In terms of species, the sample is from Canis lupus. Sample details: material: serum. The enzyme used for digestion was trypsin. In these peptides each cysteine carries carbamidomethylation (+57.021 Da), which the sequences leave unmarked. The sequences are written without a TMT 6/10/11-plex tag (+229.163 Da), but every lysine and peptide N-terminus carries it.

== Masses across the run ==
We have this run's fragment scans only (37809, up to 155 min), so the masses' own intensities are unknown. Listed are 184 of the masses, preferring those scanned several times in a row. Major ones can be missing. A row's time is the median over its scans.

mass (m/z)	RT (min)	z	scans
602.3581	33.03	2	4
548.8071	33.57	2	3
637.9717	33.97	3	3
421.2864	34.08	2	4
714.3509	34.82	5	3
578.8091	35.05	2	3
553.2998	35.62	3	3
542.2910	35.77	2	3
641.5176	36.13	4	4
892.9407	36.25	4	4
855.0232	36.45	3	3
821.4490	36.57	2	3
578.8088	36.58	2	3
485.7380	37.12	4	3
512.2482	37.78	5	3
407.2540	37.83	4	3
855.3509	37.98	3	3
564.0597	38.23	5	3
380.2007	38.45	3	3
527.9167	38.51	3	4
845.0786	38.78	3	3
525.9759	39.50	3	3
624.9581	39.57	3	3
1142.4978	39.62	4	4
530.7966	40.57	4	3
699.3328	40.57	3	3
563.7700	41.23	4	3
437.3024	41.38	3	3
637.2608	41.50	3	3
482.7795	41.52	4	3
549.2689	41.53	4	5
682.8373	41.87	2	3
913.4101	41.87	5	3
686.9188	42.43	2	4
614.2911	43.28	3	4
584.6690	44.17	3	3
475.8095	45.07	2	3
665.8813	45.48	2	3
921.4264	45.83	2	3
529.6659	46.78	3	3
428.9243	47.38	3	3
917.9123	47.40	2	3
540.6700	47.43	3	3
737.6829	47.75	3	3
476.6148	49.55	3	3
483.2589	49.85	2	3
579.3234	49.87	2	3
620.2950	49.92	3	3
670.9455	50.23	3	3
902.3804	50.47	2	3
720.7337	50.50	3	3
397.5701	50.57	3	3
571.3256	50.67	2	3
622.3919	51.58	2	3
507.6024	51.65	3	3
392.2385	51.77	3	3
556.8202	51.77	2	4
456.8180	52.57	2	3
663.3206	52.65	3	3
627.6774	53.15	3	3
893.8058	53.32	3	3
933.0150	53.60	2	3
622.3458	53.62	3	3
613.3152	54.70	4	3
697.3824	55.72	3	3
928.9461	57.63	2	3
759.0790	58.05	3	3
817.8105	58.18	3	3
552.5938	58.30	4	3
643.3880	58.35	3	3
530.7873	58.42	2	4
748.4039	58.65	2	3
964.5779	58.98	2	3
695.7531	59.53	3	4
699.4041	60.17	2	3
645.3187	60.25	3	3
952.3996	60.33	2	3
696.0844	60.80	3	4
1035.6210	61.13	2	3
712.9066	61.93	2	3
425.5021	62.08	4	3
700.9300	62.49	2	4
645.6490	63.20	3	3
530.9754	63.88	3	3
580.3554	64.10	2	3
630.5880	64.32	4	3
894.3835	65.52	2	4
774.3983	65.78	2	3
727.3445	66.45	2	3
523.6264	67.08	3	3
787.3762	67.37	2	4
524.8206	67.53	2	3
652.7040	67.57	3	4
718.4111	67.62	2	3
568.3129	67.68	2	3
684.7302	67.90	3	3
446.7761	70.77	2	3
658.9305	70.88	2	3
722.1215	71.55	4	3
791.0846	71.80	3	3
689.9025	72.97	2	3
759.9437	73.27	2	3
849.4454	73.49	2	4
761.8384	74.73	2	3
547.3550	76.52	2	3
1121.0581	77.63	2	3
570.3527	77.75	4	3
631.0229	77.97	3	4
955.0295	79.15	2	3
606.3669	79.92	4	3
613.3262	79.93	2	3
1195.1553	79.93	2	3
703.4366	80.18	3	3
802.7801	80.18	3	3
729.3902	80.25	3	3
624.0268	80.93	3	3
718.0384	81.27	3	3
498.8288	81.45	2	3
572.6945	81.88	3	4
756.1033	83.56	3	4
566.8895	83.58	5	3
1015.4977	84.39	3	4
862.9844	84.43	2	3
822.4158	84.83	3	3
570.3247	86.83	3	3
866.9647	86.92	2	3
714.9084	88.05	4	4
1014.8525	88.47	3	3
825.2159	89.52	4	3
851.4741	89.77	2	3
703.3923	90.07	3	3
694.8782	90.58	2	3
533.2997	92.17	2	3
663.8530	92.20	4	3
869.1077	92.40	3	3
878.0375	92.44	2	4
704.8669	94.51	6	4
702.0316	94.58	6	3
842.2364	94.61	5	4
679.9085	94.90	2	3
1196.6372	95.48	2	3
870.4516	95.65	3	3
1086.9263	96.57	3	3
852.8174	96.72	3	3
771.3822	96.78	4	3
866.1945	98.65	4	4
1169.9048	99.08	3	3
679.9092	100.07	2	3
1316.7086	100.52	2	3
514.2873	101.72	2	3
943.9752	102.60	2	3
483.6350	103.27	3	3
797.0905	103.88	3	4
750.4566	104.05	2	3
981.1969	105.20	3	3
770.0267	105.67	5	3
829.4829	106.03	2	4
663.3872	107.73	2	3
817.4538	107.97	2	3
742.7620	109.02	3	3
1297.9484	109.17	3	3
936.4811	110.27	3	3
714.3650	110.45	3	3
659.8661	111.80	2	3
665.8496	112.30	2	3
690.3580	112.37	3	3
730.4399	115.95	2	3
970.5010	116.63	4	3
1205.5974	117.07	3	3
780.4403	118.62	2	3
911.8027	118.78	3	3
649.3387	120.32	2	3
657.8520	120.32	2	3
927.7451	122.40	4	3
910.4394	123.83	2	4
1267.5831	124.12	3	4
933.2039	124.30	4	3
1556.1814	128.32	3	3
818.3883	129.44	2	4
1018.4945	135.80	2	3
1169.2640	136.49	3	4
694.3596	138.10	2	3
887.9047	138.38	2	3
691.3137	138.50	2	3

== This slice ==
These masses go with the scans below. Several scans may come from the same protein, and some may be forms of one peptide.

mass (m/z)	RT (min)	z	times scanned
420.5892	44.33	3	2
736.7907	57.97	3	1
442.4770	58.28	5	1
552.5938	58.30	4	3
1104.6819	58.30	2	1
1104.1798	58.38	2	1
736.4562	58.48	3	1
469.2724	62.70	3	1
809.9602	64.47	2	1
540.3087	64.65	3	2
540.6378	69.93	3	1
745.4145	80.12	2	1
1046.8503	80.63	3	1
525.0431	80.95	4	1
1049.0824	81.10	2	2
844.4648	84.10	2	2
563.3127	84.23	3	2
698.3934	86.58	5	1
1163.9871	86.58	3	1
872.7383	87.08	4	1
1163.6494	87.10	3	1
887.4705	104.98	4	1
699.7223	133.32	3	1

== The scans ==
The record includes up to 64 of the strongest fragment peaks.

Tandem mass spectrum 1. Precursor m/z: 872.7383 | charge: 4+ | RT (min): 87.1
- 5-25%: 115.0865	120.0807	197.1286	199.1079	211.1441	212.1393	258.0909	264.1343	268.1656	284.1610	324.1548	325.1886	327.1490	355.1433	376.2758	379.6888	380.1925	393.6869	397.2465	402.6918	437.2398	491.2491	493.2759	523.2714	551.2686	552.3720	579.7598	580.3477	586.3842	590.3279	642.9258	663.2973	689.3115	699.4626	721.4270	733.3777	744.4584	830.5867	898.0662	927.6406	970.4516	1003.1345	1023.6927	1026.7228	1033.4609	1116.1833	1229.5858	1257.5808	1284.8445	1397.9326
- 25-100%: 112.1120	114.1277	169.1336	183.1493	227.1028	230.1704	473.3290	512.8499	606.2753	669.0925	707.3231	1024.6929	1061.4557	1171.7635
ID: CTDTPPCPVPEPLGGPSVLIFPPKPK
Posterior probability: 99%
From: Ig-like domain-containing protein (A0A8I3RZS1)
Annotated peaks: 120.0807 [F immonium] | 169.1336 [internal PV-CO] | 183.1493 [internal PL-CO] | 197.1286 [internal PV] | 199.1079 [internal TP] | 211.1441 [internal PL] | 227.1028 [internal PE] | 230.1704 [tag ion] | 258.0909 [internal PC] | 268.1656 [internal PLG] | 284.1610 [internal PSV] | 324.1548 [internal PEP] | 325.1886 [internal PLGG] | 355.1433 [internal PPC] | 376.2758 [y1] | 397.2465 [internal PSVL] | 437.2398 [internal PEPL] | 473.3290 [y2] | 491.2491 [b2] | 512.8499 [y5²⁺] | 551.2686 [internal PPCPV] | 552.3720 [internal PPK] | 586.3842 [y6²⁺] | 606.2753 [b3] | 642.9258 [y7²⁺] | 669.0925 [y15³⁺] | 689.3115 [b4-H2O] | 699.4626 [y8²⁺] | 707.3231 [b4] | 744.4584 [y17³⁺] | 830.5867 [y3] | 898.0662 [y13²⁺] | 927.6406 [y4] | 1003.1345 [y15²⁺] | 1024.6929 [y5] | 1033.4609 [a7] | 1061.4557 [b7] | 1116.1833 [y17²⁺] | 1171.7635 [y6] | 1229.5858 [a9] | 1257.5808 [b9] | 1284.8445 [y7] | 1397.9326 [y8]

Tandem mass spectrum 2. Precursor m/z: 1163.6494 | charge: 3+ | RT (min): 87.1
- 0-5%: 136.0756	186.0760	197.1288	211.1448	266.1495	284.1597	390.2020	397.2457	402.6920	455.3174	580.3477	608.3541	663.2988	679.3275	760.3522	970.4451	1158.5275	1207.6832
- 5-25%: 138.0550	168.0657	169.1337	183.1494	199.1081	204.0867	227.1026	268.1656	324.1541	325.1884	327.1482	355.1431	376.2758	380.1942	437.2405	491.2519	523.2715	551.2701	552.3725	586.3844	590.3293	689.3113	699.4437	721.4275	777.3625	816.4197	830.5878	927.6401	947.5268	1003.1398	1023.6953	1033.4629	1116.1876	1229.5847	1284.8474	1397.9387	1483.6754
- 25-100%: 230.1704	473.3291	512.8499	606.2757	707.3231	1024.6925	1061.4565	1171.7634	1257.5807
ID: CTDTPPCPVPEPLGGPSVLIFPPKPK isolated at M+1
Posterior probability: 99%
From: Ig-like domain-containing protein (A0A8I3RZS1)
Annotated peaks: 169.1337 [internal PV-CO] | 183.1494 [internal PL-CO] | 197.1288 [internal PV] | 199.1081 [internal TP] | 211.1448 [internal PL] | 227.1026 [internal PE] | 230.1704 [tag ion] | 266.1495 [internal PSV-H2O] | 268.1656 [internal PLG] | 284.1597 [internal PSV] | 324.1541 [internal PEP] | 325.1884 [internal PLGG] | 355.1431 [internal PPC] | 376.2758 [y1] | 390.2020 [b1] | 397.2457 [internal PSVL] | 437.2405 [internal PEPL] | 455.3174 [y2-H2O] | 473.3291 [y2] | 491.2519 [b2] | 512.8499 [y5²⁺] | 552.3725 [internal PPK] | 586.3844 [y6²⁺] | 606.2757 [b3] | 679.3275 [a4] | 689.3113 [b4-H2O] | 699.4437 [internal FPPK] | 707.3231 [b4] | 830.5878 [y3] | 927.6401 [y4] | 1003.1398 [y15²⁺] | 1024.6925 [y5] | 1033.4629 [a7] | 1061.4565 [b7] | 1116.1876 [y17²⁺] | 1171.7634 [y6] | 1229.5847 [a9] | 1257.5807 [b9] | 1284.8474 [y7] | 1397.9387 [y8] | 1483.6754 [b11]

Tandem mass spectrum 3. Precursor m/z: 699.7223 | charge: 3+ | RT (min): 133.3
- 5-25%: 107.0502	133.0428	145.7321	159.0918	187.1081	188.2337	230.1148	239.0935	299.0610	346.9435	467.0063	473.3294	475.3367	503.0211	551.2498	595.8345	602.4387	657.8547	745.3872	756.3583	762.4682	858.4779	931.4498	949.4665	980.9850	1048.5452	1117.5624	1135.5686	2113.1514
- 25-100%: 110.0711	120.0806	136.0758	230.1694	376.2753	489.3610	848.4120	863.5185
ID: ELSSSDTVSVTCLIK
Posterior probability: 99%
From: Ig-like domain-containing protein (A0A8I3RZS1)
Annotated peaks: 133.0428 [C(cam) immonium] | 187.1081 [internal VS] | 230.1694 [tag ion] | 376.2753 [y1] | 489.3610 [y2] | 602.4387 [y3] | 762.4682 [y4] | 848.4120 [b6] | 863.5185 [y5] | 931.4498 [b7-H2O] | 949.4665 [b7] | 1048.5452 [b8] | 1117.5624 [b9-H2O] | 1135.5686 [b9]

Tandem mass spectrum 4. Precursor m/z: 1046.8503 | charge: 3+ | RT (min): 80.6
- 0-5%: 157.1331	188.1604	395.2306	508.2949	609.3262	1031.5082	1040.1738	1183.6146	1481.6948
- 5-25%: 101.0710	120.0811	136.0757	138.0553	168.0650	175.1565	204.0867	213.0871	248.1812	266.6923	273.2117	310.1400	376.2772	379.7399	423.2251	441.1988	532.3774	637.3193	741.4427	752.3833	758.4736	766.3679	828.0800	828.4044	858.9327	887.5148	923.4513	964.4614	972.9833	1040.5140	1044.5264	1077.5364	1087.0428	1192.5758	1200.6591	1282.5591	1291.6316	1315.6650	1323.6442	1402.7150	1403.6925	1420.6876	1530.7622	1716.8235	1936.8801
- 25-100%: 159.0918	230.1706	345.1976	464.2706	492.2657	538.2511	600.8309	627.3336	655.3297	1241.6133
ID: DFYPPDIDVEWQSN[+0.9840]GQQEPERK isolated at M+2
Posterior probability: 90%
From: Ig-like domain-containing protein (A0A8I3RZS1)
Annotated peaks: 101.0710 [Q immonium] | 120.0811 [F immonium] | 136.0757 [Y immonium] | 159.0918 [W immonium] | 213.0871 [internal PD] | 230.1706 [tag ion] | 266.6923 [y2²⁺] | 310.1400 [internal PPD] | 345.1976 [b1] | 376.2772 [y1] | 379.7399 [y4²⁺] | 423.2251 [internal PPDI] | 441.1988 [internal PDID] | 464.2706 [a2] | 492.2657 [b2] | 508.2949 [y6²⁺] | 532.3774 [y2] | 538.2511 [internal PPDID] | 600.8309 [y8²⁺] | 627.3336 [a3] | 637.3193 [b3-H2O] | 655.3297 [b3] | 741.4427 [y4-NH3] | 752.3833 [b4] | 758.4736 [y4] | 828.0800 [y19³⁺] | 858.9327 [y12²⁺] | 887.5148 [y5] | 923.4513 [y13²⁺] | 964.4614 [b6] | 972.9833 [y14²⁺] | 1040.1738 [precursor-H2O³⁺] | 1040.5140 [precursor-NH3³⁺] | 1077.5364 [b7] | 1087.0428 [y16²⁺] | 1192.5758 [b8] | 1200.6591 [y8] | 1241.6133 [y19²⁺] | 1291.6316 [b9] | 1402.7150 [y10] | 1420.6876 [b10] | 1530.7622 [y11] | 1936.8801 [b14]

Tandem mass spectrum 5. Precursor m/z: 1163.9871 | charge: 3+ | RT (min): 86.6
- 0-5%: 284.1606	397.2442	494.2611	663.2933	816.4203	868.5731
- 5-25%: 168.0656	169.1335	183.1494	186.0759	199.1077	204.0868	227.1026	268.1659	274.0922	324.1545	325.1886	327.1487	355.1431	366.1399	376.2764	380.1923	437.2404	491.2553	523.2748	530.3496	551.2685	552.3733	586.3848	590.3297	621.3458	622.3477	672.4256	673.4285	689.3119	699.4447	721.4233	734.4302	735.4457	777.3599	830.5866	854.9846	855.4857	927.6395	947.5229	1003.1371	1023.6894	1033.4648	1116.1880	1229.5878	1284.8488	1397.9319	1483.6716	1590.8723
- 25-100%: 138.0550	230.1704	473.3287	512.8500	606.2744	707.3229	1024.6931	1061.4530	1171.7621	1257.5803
ID: CTDTPPCPVPEPLGGPSVLIFPPKPK isolated at M+2
Posterior probability: 99%
From: Ig-like domain-containing protein (A0A8I3RZS1)
Annotated peaks: 199.1077 [internal TP] | 227.1026 [internal PE] | 230.1704 [tag ion] | 268.1659 [internal PLG] | 284.1606 [internal PSV] | 324.1545 [internal PEP] | 325.1886 [internal PLGG] | 355.1431 [internal PPC] | 376.2764 [y1] | 397.2442 [internal PSVL] | 437.2404 [internal PEPL] | 473.3287 [y2] | 494.2611 [internal PEPLG] | 512.8500 [y5²⁺] | 551.2685 [internal PPCPV] | 552.3733 [internal PPK] | 586.3848 [y6²⁺] | 606.2744 [b3] | 689.3119 [b4-H2O] | 699.4447 [internal FPPK] | 707.3229 [b4] | 830.5866 [y3] | 927.6395 [y4] | 1003.1371 [y15²⁺] | 1024.6931 [y5] | 1033.4648 [a7] | 1061.4530 [b7] | 1116.1880 [y17²⁺] | 1171.7621 [y6] | 1229.5878 [a9] | 1257.5803 [b9] | 1284.8488 [y7] | 1397.9319 [y8] | 1483.6716 [b11]

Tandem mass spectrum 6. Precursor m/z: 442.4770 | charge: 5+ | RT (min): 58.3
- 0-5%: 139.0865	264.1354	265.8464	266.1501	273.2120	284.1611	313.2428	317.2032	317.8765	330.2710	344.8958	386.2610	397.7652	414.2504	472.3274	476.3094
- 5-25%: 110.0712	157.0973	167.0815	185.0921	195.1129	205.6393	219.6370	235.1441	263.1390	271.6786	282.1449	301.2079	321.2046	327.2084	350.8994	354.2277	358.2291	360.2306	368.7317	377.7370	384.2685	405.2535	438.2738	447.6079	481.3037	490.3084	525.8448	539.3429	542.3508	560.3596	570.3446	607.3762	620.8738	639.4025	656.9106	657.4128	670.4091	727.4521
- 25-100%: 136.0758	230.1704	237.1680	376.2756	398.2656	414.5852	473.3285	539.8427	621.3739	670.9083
ID: AHKPSVYVLPPSPK isolated at M+1
Posterior probability: 99%
From: Ig-like domain-containing protein (A0A8I3RZS1)
Annotated peaks: 110.0712 [H immonium] | 136.0758 [Y immonium] | 157.0973 [internal PS-CO] | 167.0815 [internal PS-H2O] | 185.0921 [internal PS] | 195.1129 [internal PP] | 219.6370 [b2²⁺] | 230.1704 [tag ion] | 235.1441 [internal VY-CO] | 237.1680 [y2²⁺] | 263.1390 [internal VY] | 264.1354 [internal PPS-H2O] | 265.8464 [b3³⁺] | 266.1501 [internal PSV-H2O] | 271.6786 [y3-H2O²⁺] | 273.2120 [a1] | 282.1449 [internal PPS] | 284.1611 [internal PSV] | 301.2079 [b1] | 327.2084 [b5³⁺] | 360.2306 [b6³⁺] | 368.7317 [y5-H2O²⁺] | 376.2756 [y1] | 377.7370 [y5²⁺] | 398.2656 [b3²⁺] | 414.5852 [b7³⁺] | 447.6079 [b8³⁺] | 473.3285 [y2] | 481.3037 [b5-H2O²⁺] | 490.3084 [b5²⁺] | 539.8427 [b6²⁺] | 542.3508 [y3-H2O] | 560.3596 [y3] | 621.3739 [b7²⁺] | 639.4025 [y4-H2O] | 657.4128 [y4] | 670.9083 [b8²⁺] | 727.4521 [b9²⁺]

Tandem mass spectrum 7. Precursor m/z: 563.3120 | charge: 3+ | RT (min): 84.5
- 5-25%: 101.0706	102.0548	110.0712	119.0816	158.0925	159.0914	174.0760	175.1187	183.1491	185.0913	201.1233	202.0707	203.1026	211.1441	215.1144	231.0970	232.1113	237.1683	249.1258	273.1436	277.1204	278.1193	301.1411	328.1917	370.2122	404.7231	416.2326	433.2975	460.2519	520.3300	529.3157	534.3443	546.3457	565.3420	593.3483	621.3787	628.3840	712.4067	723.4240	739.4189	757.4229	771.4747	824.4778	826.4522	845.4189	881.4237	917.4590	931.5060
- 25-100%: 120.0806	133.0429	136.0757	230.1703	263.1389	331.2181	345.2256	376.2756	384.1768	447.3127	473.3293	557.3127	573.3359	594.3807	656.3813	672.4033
ID: TPEVTCVVLDLGR
Posterior probability: 99%
From: Ig-like domain-containing protein (A0A8I3RZS1)
Annotated peaks: 102.0548 [E immonium] | 133.0429 [C(cam) immonium] | 158.0925 [y1-NH3] | 175.1187 [y1] | 215.1144 [y2-NH3] | 230.1703 [tag ion] | 331.2181 [b1] | 345.2256 [y3] | 460.2519 [y4] | 529.3157 [a3] | 557.3127 [b3] | 573.3359 [y5] | 628.3840 [a4] | 656.3813 [b4] | 672.4033 [y6] | 739.4189 [b5-H2O] | 757.4229 [b5] | 771.4747 [y7] | 917.4590 [b6] | 931.5060 [y8]

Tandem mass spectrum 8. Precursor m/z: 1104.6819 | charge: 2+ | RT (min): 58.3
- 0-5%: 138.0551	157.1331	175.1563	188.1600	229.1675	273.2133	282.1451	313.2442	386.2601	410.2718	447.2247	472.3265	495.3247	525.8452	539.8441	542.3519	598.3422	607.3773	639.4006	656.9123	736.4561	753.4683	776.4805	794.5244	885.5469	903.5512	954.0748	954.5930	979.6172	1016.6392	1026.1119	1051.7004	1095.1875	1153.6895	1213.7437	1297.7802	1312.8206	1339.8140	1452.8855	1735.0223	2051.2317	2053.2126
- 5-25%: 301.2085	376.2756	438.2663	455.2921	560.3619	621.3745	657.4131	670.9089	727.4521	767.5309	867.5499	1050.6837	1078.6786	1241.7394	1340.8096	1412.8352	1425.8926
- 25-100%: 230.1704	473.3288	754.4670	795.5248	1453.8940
ID: AHKPSVYVLPPSPK isolated at M+1
Posterior probability: 99%
From: Ig-like domain-containing protein (A0A8I3RZS1)
Annotated peaks: 230.1704 [tag ion] | 273.2133 [a1] | 282.1451 [internal PPS] | 301.2085 [b1] | 376.2756 [y1] | 410.2718 [a2] | 438.2663 [b2] | 447.2247 [internal PSVY] | 473.3288 [y2] | 495.3247 [internal HK] | 542.3519 [y3-H2O] | 560.3619 [y3] | 621.3745 [b7²⁺] | 639.4006 [y4-H2O] | 657.4131 [y4] | 670.9089 [b8²⁺] | 727.4521 [b9²⁺] | 736.4561 [y5-H2O] | 754.4670 [y5] | 767.5309 [a3] | 795.5248 [b3] | 867.5499 [y6] | 885.5469 [y12²⁺] | 954.0748 [y13²⁺] | 979.6172 [b5] | 1050.6837 [a6] | 1078.6786 [b6] | 1213.7437 [a7] | 1241.7394 [b7] | 1297.7802 [y10-H2O] | 1312.8206 [a8] | 1340.8096 [b8] | 1412.8352 [y11] | 1425.8926 [a9] | 1453.8940 [b9] | 1735.0223 [b12]

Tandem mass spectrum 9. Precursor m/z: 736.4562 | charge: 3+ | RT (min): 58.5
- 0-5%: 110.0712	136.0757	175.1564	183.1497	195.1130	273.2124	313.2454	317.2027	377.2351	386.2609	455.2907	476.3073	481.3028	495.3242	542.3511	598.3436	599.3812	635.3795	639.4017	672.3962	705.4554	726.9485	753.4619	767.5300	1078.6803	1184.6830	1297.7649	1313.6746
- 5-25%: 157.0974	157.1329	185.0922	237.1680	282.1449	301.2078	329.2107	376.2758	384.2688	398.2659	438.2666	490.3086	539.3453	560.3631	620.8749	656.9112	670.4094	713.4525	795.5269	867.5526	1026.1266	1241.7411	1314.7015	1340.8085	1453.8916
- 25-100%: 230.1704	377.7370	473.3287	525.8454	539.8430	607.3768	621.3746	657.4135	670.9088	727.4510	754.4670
ID: AHKPSVYVLPPSPK
Posterior probability: 99%
From: Ig-like domain-containing protein (A0A8I3RZS1)
Annotated peaks: 110.0712 [H immonium] | 136.0757 [Y immonium] | 157.0974 [internal PS-CO] | 185.0922 [internal PS] | 195.1130 [internal PP] | 230.1704 [tag ion] | 237.1680 [y2²⁺] | 273.2124 [a1] | 282.1449 [internal PPS] | 301.2078 [b1] | 329.2107 [y4²⁺] | 376.2758 [y1] | 377.7370 [y5²⁺] | 398.2659 [b3²⁺] | 438.2666 [b2] | 473.3287 [y2] | 481.3028 [b5-H2O²⁺] | 490.3086 [b5²⁺] | 495.3242 [internal HK] | 539.8430 [b6²⁺] | 542.3511 [y3-H2O] | 560.3631 [y3] | 621.3746 [b7²⁺] | 639.4017 [y4-H2O] | 657.4135 [y4] | 670.9088 [b8²⁺] | 727.4510 [b9²⁺] | 754.4670 [y5] | 767.5300 [a3] | 795.5269 [b3] | 867.5526 [y6] | 1078.6803 [b6] | 1241.7411 [b7] | 1297.7649 [y10-H2O] | 1340.8085 [b8] | 1453.8916 [b9]

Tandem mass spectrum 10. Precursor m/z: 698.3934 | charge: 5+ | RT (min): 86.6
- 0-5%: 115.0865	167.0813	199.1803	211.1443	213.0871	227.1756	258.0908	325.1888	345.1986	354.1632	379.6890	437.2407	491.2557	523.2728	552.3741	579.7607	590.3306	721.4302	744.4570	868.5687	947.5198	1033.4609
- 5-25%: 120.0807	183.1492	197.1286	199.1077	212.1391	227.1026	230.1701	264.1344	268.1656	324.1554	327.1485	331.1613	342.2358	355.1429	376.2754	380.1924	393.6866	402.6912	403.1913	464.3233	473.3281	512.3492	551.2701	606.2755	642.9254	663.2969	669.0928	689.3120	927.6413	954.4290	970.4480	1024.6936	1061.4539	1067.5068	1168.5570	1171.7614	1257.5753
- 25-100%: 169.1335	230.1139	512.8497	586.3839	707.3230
Same neutral mass as scan 1, in a different charge state. Recurring here: scan 1's y4, y5, y5²⁺, y6, y6²⁺, y7²⁺, y15³⁺ and y17³⁺.
ID: CTDTPPCPVPEPLGGPSVLIFPPKPK
Posterior probability: 90%
From: Ig-like domain-containing protein (A0A8I3RZS1)
Annotated peaks: 120.0807 [F immonium] | 169.1335 [internal PV-CO] | 183.1492 [internal PL-CO] | 197.1286 [internal PV] | 199.1077 [internal TP] | 199.1803 [internal LI-CO] | 211.1443 [internal PL] | 227.1026 [internal PE] | 227.1756 [internal LI] | 230.1701 [tag ion] | 258.0908 [internal PC] | 268.1656 [internal PLG] | 324.1554 [internal PEP] | 325.1888 [internal PLGG] | 342.2358 [y5³⁺] | 355.1429 [internal PPC] | 376.2754 [y1] | 437.2407 [internal PEPL] | 464.3233 [y4²⁺] | 473.3281 [y2] | 512.8497 [y5²⁺] | 552.3741 [internal PPK] | 586.3839 [y6²⁺] | 606.2755 [b3] | 642.9254 [y7²⁺] | 669.0928 [y15³⁺] | 689.3120 [b4-H2O] | 707.3230 [b4] | 744.4570 [y17³⁺] | 927.6413 [y4] | 1024.6936 [y5] | 1033.4609 [a7] | 1061.4539 [b7] | 1171.7614 [y6] | 1257.5753 [b9]

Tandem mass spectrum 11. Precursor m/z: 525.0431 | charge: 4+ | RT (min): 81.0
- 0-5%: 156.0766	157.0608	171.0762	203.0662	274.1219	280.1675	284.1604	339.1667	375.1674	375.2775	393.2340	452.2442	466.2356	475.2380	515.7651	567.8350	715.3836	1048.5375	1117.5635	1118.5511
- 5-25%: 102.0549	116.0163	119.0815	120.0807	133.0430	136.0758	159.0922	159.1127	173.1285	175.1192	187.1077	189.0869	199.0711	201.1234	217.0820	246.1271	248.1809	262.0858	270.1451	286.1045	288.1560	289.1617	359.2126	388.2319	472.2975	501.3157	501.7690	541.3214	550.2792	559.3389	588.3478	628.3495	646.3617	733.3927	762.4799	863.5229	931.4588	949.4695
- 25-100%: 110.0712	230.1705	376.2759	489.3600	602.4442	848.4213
The same neutral mass as scan 3, in a different charge state, but 52 min earlier. Recurring here: that scan's b6, b7, b8, y1, y2, y3, y4 and y5.
ID: ELSSSDTVSVTCLIK
Posterior probability: 99%
From: Ig-like domain-containing protein (A0A8I3RZS1)
Annotated peaks: 102.0549 [E immonium] | 133.0430 [C(cam) immonium] | 159.1127 [internal VS-CO] | 173.1285 [internal LS-CO] | 187.1077 [internal VS] | 189.0869 [internal DT-CO] | 199.0711 [internal DT-H2O] | 201.1234 [internal LS] | 203.0662 [internal SD] | 217.0820 [internal DT] | 230.1705 [tag ion] | 246.1271 [internal CL-CO] | 262.0858 [internal TC] | 270.1451 [internal LSS-H2O] | 274.1219 [internal CL] | 288.1560 [internal LSS] | 359.2126 [b1] | 375.1674 [internal TCL] | 376.2759 [y1] | 472.2975 [b2] | 489.3600 [y2] | 541.3214 [b3-H2O] | 602.4442 [y3] | 628.3495 [b4-H2O] | 646.3617 [b4] | 715.3836 [b5-H2O] | 733.3927 [b5] | 762.4799 [y4] | 848.4213 [b6] | 863.5229 [y5] | 931.4588 [b7-H2O] | 949.4695 [b7] | 1048.5375 [b8] | 1117.5635 [b9-H2O]

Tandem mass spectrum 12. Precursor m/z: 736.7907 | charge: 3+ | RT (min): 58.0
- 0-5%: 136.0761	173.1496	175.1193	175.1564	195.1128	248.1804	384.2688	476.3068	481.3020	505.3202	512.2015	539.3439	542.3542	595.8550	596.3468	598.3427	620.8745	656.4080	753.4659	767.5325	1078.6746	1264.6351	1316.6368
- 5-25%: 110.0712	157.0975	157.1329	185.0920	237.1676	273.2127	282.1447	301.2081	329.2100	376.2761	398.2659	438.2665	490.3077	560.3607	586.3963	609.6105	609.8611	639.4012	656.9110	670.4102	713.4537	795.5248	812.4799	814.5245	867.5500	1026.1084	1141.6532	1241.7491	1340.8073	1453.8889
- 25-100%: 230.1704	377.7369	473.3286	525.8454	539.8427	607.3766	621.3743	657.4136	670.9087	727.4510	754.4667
ID: AHKPSVYVLPPSPK isolated at M+1
Posterior probability: 99%
From: Ig-like domain-containing protein (A0A8I3RZS1)
Annotated peaks: 110.0712 [H immonium] | 136.0761 [Y immonium] | 157.0975 [internal PS-CO] | 185.0920 [internal PS] | 195.1128 [internal PP] | 230.1704 [tag ion] | 237.1676 [y2²⁺] | 273.2127 [a1] | 282.1447 [internal PPS] | 301.2081 [b1] | 329.2100 [y4²⁺] | 376.2761 [y1] | 377.7369 [y5²⁺] | 398.2659 [b3²⁺] | 438.2665 [b2] | 473.3286 [y2] | 481.3020 [b5-H2O²⁺] | 490.3077 [b5²⁺] | 539.8427 [b6²⁺] | 542.3542 [y3-H2O] | 560.3607 [y3] | 621.3743 [b7²⁺] | 639.4012 [y4-H2O] | 657.4136 [y4] | 670.9087 [b8²⁺] | 727.4510 [b9²⁺] | 754.4667 [y5] | 767.5325 [a3] | 795.5248 [b3] | 867.5500 [y6] | 1078.6746 [b6] | 1241.7491 [b7] | 1340.8073 [b8] | 1453.8889 [b9]

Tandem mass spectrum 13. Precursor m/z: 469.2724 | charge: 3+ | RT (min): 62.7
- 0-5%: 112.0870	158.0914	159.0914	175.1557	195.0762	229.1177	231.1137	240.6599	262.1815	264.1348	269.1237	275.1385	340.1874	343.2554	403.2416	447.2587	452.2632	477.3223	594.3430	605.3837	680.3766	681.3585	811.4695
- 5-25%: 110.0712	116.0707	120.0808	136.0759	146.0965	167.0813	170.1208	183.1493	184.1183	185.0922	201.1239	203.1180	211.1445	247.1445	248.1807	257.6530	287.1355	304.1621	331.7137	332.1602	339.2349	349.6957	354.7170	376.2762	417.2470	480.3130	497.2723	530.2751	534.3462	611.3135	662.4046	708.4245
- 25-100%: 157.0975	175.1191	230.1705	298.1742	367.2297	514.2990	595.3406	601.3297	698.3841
ID: HIDLPSPIER
Posterior probability: 99%
From: Ig-like domain-containing protein (A0A8I3RZS1)
Annotated peaks: 110.0712 [H immonium] | 112.0870 [R-NH3 immonium] | 157.0975 [internal PS-CO] | 158.0914 [y1-NH3] | 167.0813 [internal PS-H2O] | 175.1191 [y1] | 183.1493 [internal LP-CO] | 184.1183 [b1²⁺] | 185.0922 [internal PS] | 201.1239 [internal ID-CO] | 211.1445 [internal LP] | 229.1177 [internal ID] | 230.1705 [tag ion] | 240.6599 [b2²⁺] | 257.6530 [y4²⁺] | 287.1355 [y2-NH3] | 298.1742 [b3²⁺] | 304.1621 [y2] | 339.2349 [a1] | 340.1874 [internal PIE] | 349.6957 [y6²⁺] | 354.7170 [b4²⁺] | 367.2297 [b1] | 403.2416 [b5²⁺] | 417.2470 [y3] | 480.3130 [b2] | 497.2723 [y4-NH3] | 514.2990 [y4] | 595.3406 [b3] | 601.3297 [y5] | 680.3766 [y6-H2O] | 681.3585 [y6-NH3] | 698.3841 [y6] | 708.4245 [b4] | 811.4695 [y7]

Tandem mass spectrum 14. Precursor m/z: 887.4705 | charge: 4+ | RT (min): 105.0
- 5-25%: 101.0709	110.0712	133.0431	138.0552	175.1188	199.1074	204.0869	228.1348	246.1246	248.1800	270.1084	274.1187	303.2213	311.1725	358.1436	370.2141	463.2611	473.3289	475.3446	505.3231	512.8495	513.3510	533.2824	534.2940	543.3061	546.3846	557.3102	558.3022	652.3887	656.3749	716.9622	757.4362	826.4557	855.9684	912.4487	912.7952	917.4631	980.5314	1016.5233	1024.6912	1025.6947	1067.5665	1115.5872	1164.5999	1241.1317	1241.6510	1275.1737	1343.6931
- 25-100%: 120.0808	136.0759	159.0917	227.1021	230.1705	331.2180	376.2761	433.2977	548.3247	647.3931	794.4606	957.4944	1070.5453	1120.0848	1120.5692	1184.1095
Compared with scan 7, the neutral mass is about 1858.94 Da heavier. The peaks in common include that scan's b1, b3, b4, b5 and b6.
ID: TPEVTCVVLDLGREDPEVQISWFVDGK
Posterior probability: 99%
From: Ig-like domain-containing protein (A0A8I3RZS1)
Annotated peaks: 101.0709 [Q immonium] | 120.0808 [F immonium] | 133.0431 [C(cam) immonium] | 159.0917 [W immonium] | 199.1074 [internal PE-CO] | 227.1021 [internal PE] | 228.1348 [internal VQ] | 230.1705 [tag ion] | 246.1246 [internal SW-CO] | 274.1187 [internal SW] | 303.2213 [a1] | 331.2180 [b1] | 376.2761 [y1] | 433.2977 [y2] | 534.2940 [y7²⁺] | 548.3247 [y3] | 557.3102 [b3] | 647.3931 [y4] | 656.3749 [b4] | 757.4362 [b5] | 794.4606 [y5] | 826.4557 [b13-H2O²⁺] | 917.4631 [b6] | 957.4944 [b15²⁺] | 980.5314 [y6] | 1016.5233 [b7] | 1067.5665 [y7] | 1070.5453 [b17²⁺] | 1115.5872 [b8] | 1120.0848 [b18²⁺] | 1184.1095 [b19²⁺] | 1275.1737 [b21-H2O²⁺] | 1343.6931 [b10]

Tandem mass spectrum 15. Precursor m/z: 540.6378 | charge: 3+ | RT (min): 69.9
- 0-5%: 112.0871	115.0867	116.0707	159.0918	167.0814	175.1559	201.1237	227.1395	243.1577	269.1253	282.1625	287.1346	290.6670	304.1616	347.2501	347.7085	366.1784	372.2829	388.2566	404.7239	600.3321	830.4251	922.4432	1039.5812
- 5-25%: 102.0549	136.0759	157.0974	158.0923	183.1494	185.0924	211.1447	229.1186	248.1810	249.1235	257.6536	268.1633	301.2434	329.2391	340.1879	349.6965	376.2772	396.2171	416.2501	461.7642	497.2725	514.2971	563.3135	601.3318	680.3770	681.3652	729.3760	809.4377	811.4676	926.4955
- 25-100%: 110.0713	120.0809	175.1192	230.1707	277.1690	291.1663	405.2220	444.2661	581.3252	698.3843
Against scan 13, this peptide measures about 214.10 Da heavier. Recurring here: scan 13's y1, y2, y4, y4²⁺, y5, y6, y6²⁺ and y7. Shifted by that mass, divided by the ion's charge: that scan's b1 to 581.3252 (b3 here), b1²⁺ to 291.1663 (b3²⁺ here), b2²⁺ to 347.7085 (b4²⁺ here), b3 to 809.4377 (b5 here), b3²⁺ to 405.2220 (b5²⁺ here).
ID: VN[+0.9840]HIDLPSPIER
Posterior probability: 99%
From: Ig-like domain-containing protein (A0A8I3RZS1)
Annotated peaks: 102.0549 [E immonium] | 110.0713 [H immonium] | 112.0871 [R-NH3 immonium] | 157.0974 [internal PS-CO] | 158.0923 [y1-NH3] | 167.0814 [internal PS-H2O] | 175.1192 [y1] | 183.1494 [internal LP-CO] | 185.0924 [internal PS] | 201.1237 [internal ID-CO] | 211.1447 [internal LP] | 229.1186 [internal ID] | 230.1707 [tag ion] | 257.6536 [y4²⁺] | 282.1625 [b3-H2O²⁺] | 287.1346 [y2-NH3] | 291.1663 [b3²⁺] | 301.2434 [a1] | 304.1616 [y2] | 329.2391 [b1] | 340.1879 [internal PIE] | 347.7085 [b4²⁺] | 349.6965 [y6²⁺] | 366.1784 [internal N[+0.9840]HI] | 396.2171 [b5-H2O²⁺] | 405.2220 [b5²⁺] | 444.2661 [b2] | 461.7642 [b6²⁺] | 497.2725 [y4-NH3] | 514.2971 [y4] | 563.3135 [b3-H2O] | 581.3252 [b3] | 601.3318 [y5] | 680.3770 [y6-H2O] | 698.3843 [y6] | 809.4377 [b5] | 811.4676 [y7] | 926.4955 [y8] | 1039.5812 [y9]

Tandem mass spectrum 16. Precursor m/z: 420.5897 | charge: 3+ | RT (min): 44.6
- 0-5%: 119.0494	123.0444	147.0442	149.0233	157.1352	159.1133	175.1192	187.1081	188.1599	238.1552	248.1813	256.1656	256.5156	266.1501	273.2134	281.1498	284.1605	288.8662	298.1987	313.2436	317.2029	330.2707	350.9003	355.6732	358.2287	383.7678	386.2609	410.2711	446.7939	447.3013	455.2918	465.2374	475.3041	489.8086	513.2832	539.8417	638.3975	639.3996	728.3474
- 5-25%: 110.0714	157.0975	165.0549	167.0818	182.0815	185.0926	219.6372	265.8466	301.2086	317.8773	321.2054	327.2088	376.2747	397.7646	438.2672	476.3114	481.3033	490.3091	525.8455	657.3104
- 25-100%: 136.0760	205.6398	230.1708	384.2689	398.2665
Relative to scan 9, the neutral mass is about 947.60 Da lighter. Shared peaks include that scan's b1, b2, b3²⁺, b5²⁺ and b6²⁺.
ID: AHKPSVY
Posterior probability: 98%
From: Ig-like domain-containing protein (A0A8I3RZS1)
Annotated peaks: 110.0714 [H immonium] | 136.0760 [Y immonium] | 157.0975 [internal PS-CO] | 159.1133 [internal SV-CO] | 167.0818 [internal PS-H2O] | 182.0815 [y1] | 185.0926 [internal PS] | 187.1081 [internal SV] | 219.6372 [b2²⁺] | 230.1708 [tag ion] | 266.1501 [internal PSV-H2O] | 273.2134 [a1] | 281.1498 [y2] | 284.1605 [internal PSV] | 301.2086 [b1] | 398.2665 [b3²⁺] | 410.2711 [a2] | 438.2672 [b2] | 446.7939 [b4²⁺] | 465.2374 [y4] | 481.3033 [b5-H2O²⁺] | 490.3091 [b5²⁺] | 539.8417 [b6²⁺]

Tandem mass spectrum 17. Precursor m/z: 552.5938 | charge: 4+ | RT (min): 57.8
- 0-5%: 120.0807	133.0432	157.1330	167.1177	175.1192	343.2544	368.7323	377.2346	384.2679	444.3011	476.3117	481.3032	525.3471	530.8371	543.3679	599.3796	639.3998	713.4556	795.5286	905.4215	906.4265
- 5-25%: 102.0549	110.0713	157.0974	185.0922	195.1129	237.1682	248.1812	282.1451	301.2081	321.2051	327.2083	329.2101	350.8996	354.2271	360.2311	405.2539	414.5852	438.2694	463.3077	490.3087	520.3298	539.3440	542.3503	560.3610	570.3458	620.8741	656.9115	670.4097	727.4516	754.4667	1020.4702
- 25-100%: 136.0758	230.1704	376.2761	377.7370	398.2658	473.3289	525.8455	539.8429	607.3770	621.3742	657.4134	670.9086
The same neutral mass as scan 9, at another charge. The peaks in common include scan 9's y1, y2, y2²⁺, y3, y4, y4²⁺, y5 and y5²⁺.
ID: AHKPSVYVLPPSPK
Posterior probability: 99%
From: Ig-like domain-containing protein (A0A8I3RZS1)
Annotated peaks: 110.0713 [H immonium] | 136.0758 [Y immonium] | 157.0974 [internal PS-CO] | 167.1177 [internal PP-CO] | 185.0922 [internal PS] | 195.1129 [internal PP] | 230.1704 [tag ion] | 237.1682 [y2²⁺] | 282.1451 [internal PPS] | 301.2081 [b1] | 327.2083 [b5³⁺] | 329.2101 [y4²⁺] | 360.2311 [b6³⁺] | 368.7323 [y5-H2O²⁺] | 376.2761 [y1] | 377.7370 [y5²⁺] | 398.2658 [b3²⁺] | 414.5852 [b7³⁺] | 438.2694 [b2] | 473.3289 [y2] | 481.3032 [b5-H2O²⁺] | 490.3087 [b5²⁺] | 530.8371 [b6-H2O²⁺] | 539.8429 [b6²⁺] | 542.3503 [y3-H2O] | 560.3610 [y3] | 621.3742 [b7²⁺] | 639.3998 [y4-H2O] | 657.4134 [y4] | 670.9086 [b8²⁺] | 727.4516 [b9²⁺] | 754.4667 [y5] | 795.5286 [b3]

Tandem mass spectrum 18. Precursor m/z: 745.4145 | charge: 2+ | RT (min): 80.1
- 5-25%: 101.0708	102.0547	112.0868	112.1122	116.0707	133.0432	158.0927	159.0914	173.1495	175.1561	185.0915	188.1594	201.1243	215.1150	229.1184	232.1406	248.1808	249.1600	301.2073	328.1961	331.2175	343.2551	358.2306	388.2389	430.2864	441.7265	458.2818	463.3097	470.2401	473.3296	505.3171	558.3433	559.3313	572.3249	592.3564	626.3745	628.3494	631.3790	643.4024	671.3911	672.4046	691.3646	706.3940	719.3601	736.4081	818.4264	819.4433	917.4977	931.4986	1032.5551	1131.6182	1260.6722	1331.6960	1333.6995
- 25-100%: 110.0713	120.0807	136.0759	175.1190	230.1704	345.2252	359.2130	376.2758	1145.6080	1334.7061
Relative to scan 7, the neutral mass is about 198.10 Da lighter. Shared peaks include that scan's y1, y3, y6 and y8. Moved by the same mass: scan 7's b3 to 359.2130 (b1 here), b4 to 458.2818 (b2 here), b5 to 559.3313 (b3 here), b6 to 719.3601 (b4 here).
ID: EVTCVVLDLGR
Posterior probability: 99%
From: Ig-like domain-containing protein (A0A8I3RZS1)
Annotated peaks: 102.0547 [E immonium] | 112.0868 [R-NH3 immonium] | 133.0432 [C(cam) immonium] | 158.0927 [y1-NH3] | 175.1190 [y1] | 201.1243 [internal VT] | 215.1150 [y2-NH3] | 229.1184 [internal LD] | 230.1704 [tag ion] | 232.1406 [y2] | 328.1961 [y3-NH3] | 331.2175 [a1] | 345.2252 [y3] | 359.2130 [b1] | 430.2864 [a2] | 458.2818 [b2] | 559.3313 [b3] | 672.4046 [y6] | 691.3646 [a4] | 719.3601 [b4] | 736.4081 [precursor-H2O²⁺] | 818.4264 [b5] | 917.4977 [b6] | 931.4986 [y8] | 1032.5551 [y9] | 1131.6182 [y10] | 1145.6080 [b8]

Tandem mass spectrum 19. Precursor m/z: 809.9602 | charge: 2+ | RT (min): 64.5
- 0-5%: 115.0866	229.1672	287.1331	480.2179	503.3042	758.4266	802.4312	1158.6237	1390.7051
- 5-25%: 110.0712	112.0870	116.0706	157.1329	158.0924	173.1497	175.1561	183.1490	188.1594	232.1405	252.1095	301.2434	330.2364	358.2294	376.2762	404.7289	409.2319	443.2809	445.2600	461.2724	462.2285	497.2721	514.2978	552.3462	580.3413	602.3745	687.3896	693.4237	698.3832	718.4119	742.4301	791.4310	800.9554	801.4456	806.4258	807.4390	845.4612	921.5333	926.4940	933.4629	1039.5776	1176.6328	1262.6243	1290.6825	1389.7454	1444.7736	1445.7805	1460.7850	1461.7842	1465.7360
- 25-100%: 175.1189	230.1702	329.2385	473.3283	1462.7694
Relative to scan 15, this peptide measures about 0.99 Da lighter. The peaks in common include that scan's b1, y1, y4, y6, y8 and y9. Shifted by that mass, divided by the ion's charge: scan 15's b2 to 443.2809, b3 to 580.3413, b6²⁺ to 461.2724.
ID: VNHIDLPSPIER
Posterior probability: 99%
From: Ig-like domain-containing protein (A0A8I3RZS1)
Annotated peaks: 110.0712 [H immonium] | 112.0870 [R-NH3 immonium] | 158.0924 [y1-NH3] | 175.1189 [y1] | 230.1702 [tag ion] | 252.1095 [internal NH] | 287.1331 [y2-NH3] | 301.2434 [a1] | 329.2385 [b1] | 443.2809 [b2] | 461.2724 [b6²⁺] | 480.2179 [internal NHID] | 497.2721 [y4-NH3] | 514.2978 [y4] | 552.3462 [a3] | 580.3413 [b3] | 693.4237 [b4] | 698.3832 [y6] | 791.4310 [b5-NH3] | 800.9554 [precursor-H2O²⁺] | 801.4456 [precursor-NH3²⁺] | 921.5333 [b6] | 926.4940 [y8] | 1039.5776 [y9] | 1158.6237 [y10-H2O] | 1176.6328 [y10] | 1290.6825 [y11]

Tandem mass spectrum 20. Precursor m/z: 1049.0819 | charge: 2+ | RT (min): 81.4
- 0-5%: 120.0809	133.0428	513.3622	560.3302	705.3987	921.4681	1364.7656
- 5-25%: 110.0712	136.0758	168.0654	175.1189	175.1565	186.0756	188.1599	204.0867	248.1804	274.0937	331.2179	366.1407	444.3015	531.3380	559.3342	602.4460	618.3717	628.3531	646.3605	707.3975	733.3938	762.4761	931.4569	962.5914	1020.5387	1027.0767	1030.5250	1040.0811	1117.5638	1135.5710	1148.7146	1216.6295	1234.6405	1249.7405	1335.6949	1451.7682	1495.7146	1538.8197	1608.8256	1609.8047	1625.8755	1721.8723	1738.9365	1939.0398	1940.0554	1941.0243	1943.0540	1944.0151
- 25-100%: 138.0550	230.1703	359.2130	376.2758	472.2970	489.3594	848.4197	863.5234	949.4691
The same neutral mass as scan 3, at another charge, but 52 min earlier. The peaks in common include that scan's b6, b7, b9, y1, y2, y3, y4 and y5.
ID: ELSSSDTVSVTCLIK
Posterior probability: 99%
From: Ig-like domain-containing protein (A0A8I3RZS1)
Annotated peaks: 133.0428 [C(cam) immonium] | 230.1703 [tag ion] | 331.2179 [a1] | 359.2130 [b1] | 376.2758 [y1] | 444.3015 [a2] | 472.2970 [b2] | 489.3594 [y2] | 531.3380 [a3] | 559.3342 [b3] | 602.4460 [y3] | 628.3531 [b4-H2O] | 646.3605 [b4] | 705.3987 [a5] | 733.3938 [b5] | 762.4761 [y4] | 848.4197 [b6] | 863.5234 [y5] | 921.4681 [a7] | 931.4569 [b7-H2O] | 949.4691 [b7] | 962.5914 [y6] | 1030.5250 [b8-H2O] | 1040.0811 [precursor-H2O²⁺] | 1117.5638 [b9-H2O] | 1135.5710 [b9] | 1216.6295 [b10-H2O] | 1234.6405 [b10] | 1249.7405 [y9] | 1335.6949 [b11] | 1364.7656 [y10] | 1495.7146 [b12] | 1538.8197 [y12] | 1625.8755 [y13] | 1721.8723 [b14] | 1738.9365 [y14]

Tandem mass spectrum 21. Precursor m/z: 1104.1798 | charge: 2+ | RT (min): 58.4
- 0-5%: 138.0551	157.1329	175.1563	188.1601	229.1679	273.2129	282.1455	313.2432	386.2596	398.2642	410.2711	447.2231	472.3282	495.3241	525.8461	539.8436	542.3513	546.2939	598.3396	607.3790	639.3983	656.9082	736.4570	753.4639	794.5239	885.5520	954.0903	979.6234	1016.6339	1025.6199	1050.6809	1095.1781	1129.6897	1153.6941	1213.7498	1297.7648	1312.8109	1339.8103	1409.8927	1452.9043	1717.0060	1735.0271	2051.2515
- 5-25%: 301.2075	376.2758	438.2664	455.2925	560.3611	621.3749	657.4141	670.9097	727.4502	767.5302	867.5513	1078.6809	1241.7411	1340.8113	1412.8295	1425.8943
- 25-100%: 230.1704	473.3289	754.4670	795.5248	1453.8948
The same neutral mass as scan 17, at another charge. Recurring here: scan 17's b7²⁺, b8²⁺, b9²⁺, y1, y2, y3, y4 and y5.
ID: AHKPSVYVLPPSPK
Posterior probability: 99%
From: Ig-like domain-containing protein (A0A8I3RZS1)
Annotated peaks: 230.1704 [tag ion] | 273.2129 [a1] | 282.1455 [internal PPS] | 301.2075 [b1] | 376.2758 [y1] | 410.2711 [a2] | 438.2664 [b2] | 447.2231 [internal PSVY] | 473.3289 [y2] | 495.3241 [internal HK] | 542.3513 [y3-H2O] | 546.2939 [internal PSVYV] | 560.3611 [y3] | 621.3749 [b7²⁺] | 639.3983 [y4-H2O] | 657.4141 [y4] | 670.9097 [b8²⁺] | 727.4502 [b9²⁺] | 736.4570 [y5-H2O] | 754.4670 [y5] | 767.5302 [a3] | 795.5248 [b3] | 867.5513 [y6] | 885.5520 [y12²⁺] | 1050.6809 [a6] | 1078.6809 [b6] | 1095.1781 [precursor-H2O²⁺] | 1129.6897 [y8] | 1213.7498 [a7] | 1241.7411 [b7] | 1297.7648 [y10-H2O] | 1312.8109 [a8] | 1340.8113 [b8] | 1412.8295 [y11] | 1425.8943 [a9] | 1453.8948 [b9] | 1735.0271 [b12]

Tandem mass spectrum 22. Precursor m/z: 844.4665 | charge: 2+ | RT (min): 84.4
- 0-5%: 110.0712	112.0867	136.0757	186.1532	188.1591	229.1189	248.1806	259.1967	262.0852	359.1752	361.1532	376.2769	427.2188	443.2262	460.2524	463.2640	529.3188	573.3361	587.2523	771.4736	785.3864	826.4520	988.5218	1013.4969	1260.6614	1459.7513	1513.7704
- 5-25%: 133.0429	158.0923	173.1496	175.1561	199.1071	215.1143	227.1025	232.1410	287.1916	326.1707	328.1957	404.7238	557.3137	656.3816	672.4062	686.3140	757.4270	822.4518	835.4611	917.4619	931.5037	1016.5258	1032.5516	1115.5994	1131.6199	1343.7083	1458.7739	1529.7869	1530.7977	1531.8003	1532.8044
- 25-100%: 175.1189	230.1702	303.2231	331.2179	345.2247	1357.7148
The same neutral mass as scan 7, at another charge and at about the same time. Recurring here: that scan's b6, y1, y3, y4, y5, y6, y7 and y8.
ID: TPEVTCVVLDLGR
Posterior probability: 99%
From: Ig-like domain-containing protein (A0A8I3RZS1)
Annotated peaks: 112.0867 [R-NH3 immonium] | 133.0429 [C(cam) immonium] | 158.0923 [y1-NH3] | 175.1189 [y1] | 199.1071 [internal PE-CO] | 215.1143 [y2-NH3] | 227.1025 [internal PE] | 229.1189 [internal EV] | 230.1702 [tag ion] | 232.1410 [y2] | 262.0852 [internal TC] | 303.2231 [a1] | 326.1707 [internal PEV] | 328.1957 [y3-NH3] | 331.2179 [b1] | 345.2247 [y3] | 359.1752 [internal CVV] | 361.1532 [internal VTC] | 427.2188 [internal PEVT] | 443.2262 [y4-NH3] | 460.2524 [y4] | 529.3188 [a3] | 557.3137 [b3] | 573.3361 [y5] | 587.2523 [internal PEVTC] | 656.3816 [b4] | 672.4062 [y6] | 686.3140 [internal PEVTCV] | 757.4270 [b5] | 771.4736 [y7] | 835.4611 [precursor-H2O²⁺] | 917.4619 [b6] | 931.5037 [y8] | 1016.5258 [b7] | 1032.5516 [y9] | 1115.5994 [b8] | 1131.6199 [y10] | 1260.6614 [y11] | 1343.7083 [b10] | 1357.7148 [y12]

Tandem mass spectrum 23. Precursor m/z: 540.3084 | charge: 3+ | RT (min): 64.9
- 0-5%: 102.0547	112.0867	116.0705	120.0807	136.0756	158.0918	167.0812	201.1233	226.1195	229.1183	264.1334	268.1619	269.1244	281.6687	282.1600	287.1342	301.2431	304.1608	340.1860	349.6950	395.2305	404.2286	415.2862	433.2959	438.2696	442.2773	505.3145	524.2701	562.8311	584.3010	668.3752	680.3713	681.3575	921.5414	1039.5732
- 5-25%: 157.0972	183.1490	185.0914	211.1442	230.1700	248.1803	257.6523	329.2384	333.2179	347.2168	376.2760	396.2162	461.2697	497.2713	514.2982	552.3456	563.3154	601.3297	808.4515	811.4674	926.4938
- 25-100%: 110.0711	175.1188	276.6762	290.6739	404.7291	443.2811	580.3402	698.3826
The same neutral mass as scan 19, in a different charge state and at about the same time. Recurring here: scan 19's b3, b6, b6²⁺, y1, y4, y6, y8 and y9.
ID: VNHIDLPSPIER
Posterior probability: 99%
From: Ig-like domain-containing protein (A0A8I3RZS1)
Annotated peaks: 102.0547 [E immonium] | 110.0711 [H immonium] | 112.0867 [R-NH3 immonium] | 157.0972 [internal PS-CO] | 158.0918 [y1-NH3] | 167.0812 [internal PS-H2O] | 175.1188 [y1] | 183.1490 [internal LP-CO] | 185.0914 [internal PS] | 201.1233 [internal ID-CO] | 211.1442 [internal LP] | 229.1183 [internal ID] | 230.1700 [tag ion] | 257.6523 [y4²⁺] | 281.6687 [b3-H2O²⁺] | 282.1600 [b3-NH3²⁺] | 287.1342 [y2-NH3] | 290.6739 [b3²⁺] | 301.2431 [a1] | 304.1608 [y2] | 329.2384 [b1] | 340.1860 [internal PIE] | 347.2168 [b4²⁺] | 349.6950 [y6²⁺] | 395.2305 [internal LPSP] | 396.2162 [b5-NH3²⁺] | 404.7291 [b5²⁺] | 415.2862 [a2] | 443.2811 [b2] | 461.2697 [b6²⁺] | 497.2713 [y4-NH3] | 514.2982 [y4] | 524.2701 [internal PSPIE] | 552.3456 [a3] | 563.3154 [b3-NH3] | 580.3402 [b3] | 584.3010 [y5-NH3] | 601.3297 [y5] | 680.3713 [y6-H2O] | 681.3575 [y6-NH3] | 698.3826 [y6] | 808.4515 [b5] | 811.4674 [y7] | 921.5414 [b6] | 926.4938 [y8] | 1039.5732 [y9]

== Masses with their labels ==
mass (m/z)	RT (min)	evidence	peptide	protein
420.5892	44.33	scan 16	AHKPSVY	Ig-like domain-containing protein (A0A8I3RZS1)
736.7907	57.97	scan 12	AHKPSVYVLPPSPK isolated at M+1	Ig-like domain-containing protein (A0A8I3RZS1)
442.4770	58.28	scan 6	AHKPSVYVLPPSPK isolated at M+1	Ig-like domain-containing protein (A0A8I3RZS1)
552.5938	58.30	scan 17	AHKPSVYVLPPSPK	Ig-like domain-containing protein (A0A8I3RZS1)
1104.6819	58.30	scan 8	AHKPSVYVLPPSPK isolated at M+1	Ig-like domain-containing protein (A0A8I3RZS1)
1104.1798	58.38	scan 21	AHKPSVYVLPPSPK	Ig-like domain-containing protein (A0A8I3RZS1)
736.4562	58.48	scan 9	AHKPSVYVLPPSPK	Ig-like domain-containing protein (A0A8I3RZS1)
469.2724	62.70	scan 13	HIDLPSPIER	Ig-like domain-containing protein (A0A8I3RZS1)
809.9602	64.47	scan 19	VNHIDLPSPIER	Ig-like domain-containing protein (A0A8I3RZS1)
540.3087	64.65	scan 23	VNHIDLPSPIER	Ig-like domain-containing protein (A0A8I3RZS1)
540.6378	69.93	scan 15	VN[+0.9840]HIDLPSPIER	Ig-like domain-containing protein (A0A8I3RZS1)
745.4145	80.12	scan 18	EVTCVVLDLGR	Ig-like domain-containing protein (A0A8I3RZS1)
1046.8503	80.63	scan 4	DFYPPDIDVEWQSN[+0.9840]GQQEPERK isolated at M+2	Ig-like domain-containing protein (A0A8I3RZS1)
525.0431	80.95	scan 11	ELSSSDTVSVTCLIK	Ig-like domain-containing protein (A0A8I3RZS1)
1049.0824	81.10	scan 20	ELSSSDTVSVTCLIK	Ig-like domain-containing protein (A0A8I3RZS1)
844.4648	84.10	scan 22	TPEVTCVVLDLGR	Ig-like domain-containing protein (A0A8I3RZS1)
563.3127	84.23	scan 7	TPEVTCVVLDLGR	Ig-like domain-containing protein (A0A8I3RZS1)
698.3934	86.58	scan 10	CTDTPPCPVPEPLGGPSVLIFPPKPK	Ig-like domain-containing protein (A0A8I3RZS1)
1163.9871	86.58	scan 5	CTDTPPCPVPEPLGGPSVLIFPPKPK isolated at M+2	Ig-like domain-containing protein (A0A8I3RZS1)
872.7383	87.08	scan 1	CTDTPPCPVPEPLGGPSVLIFPPKPK	Ig-like domain-containing protein (A0A8I3RZS1)
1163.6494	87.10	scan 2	CTDTPPCPVPEPLGGPSVLIFPPKPK isolated at M+1	Ig-like domain-containing protein (A0A8I3RZS1)
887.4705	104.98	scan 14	TPEVTCVVLDLGREDPEVQISWFVDGK	Ig-like domain-containing protein (A0A8I3RZS1)
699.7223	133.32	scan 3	ELSSSDTVSVTCLIK	Ig-like domain-containing protein (A0A8I3RZS1)

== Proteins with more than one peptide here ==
- Scans 1, 2, 3, 4, 5, 6, 7, 8, 9, 10, 11, 12, 13, 14, 15, 16, 17, 18, 19, 20, 21, 22 and 23: 10 peptides of Ig-like domain-containing protein (A0A8I3RZS1). These scans cover residues 241-266, 274-300, 341-352 and 361-411 of its 468 residues.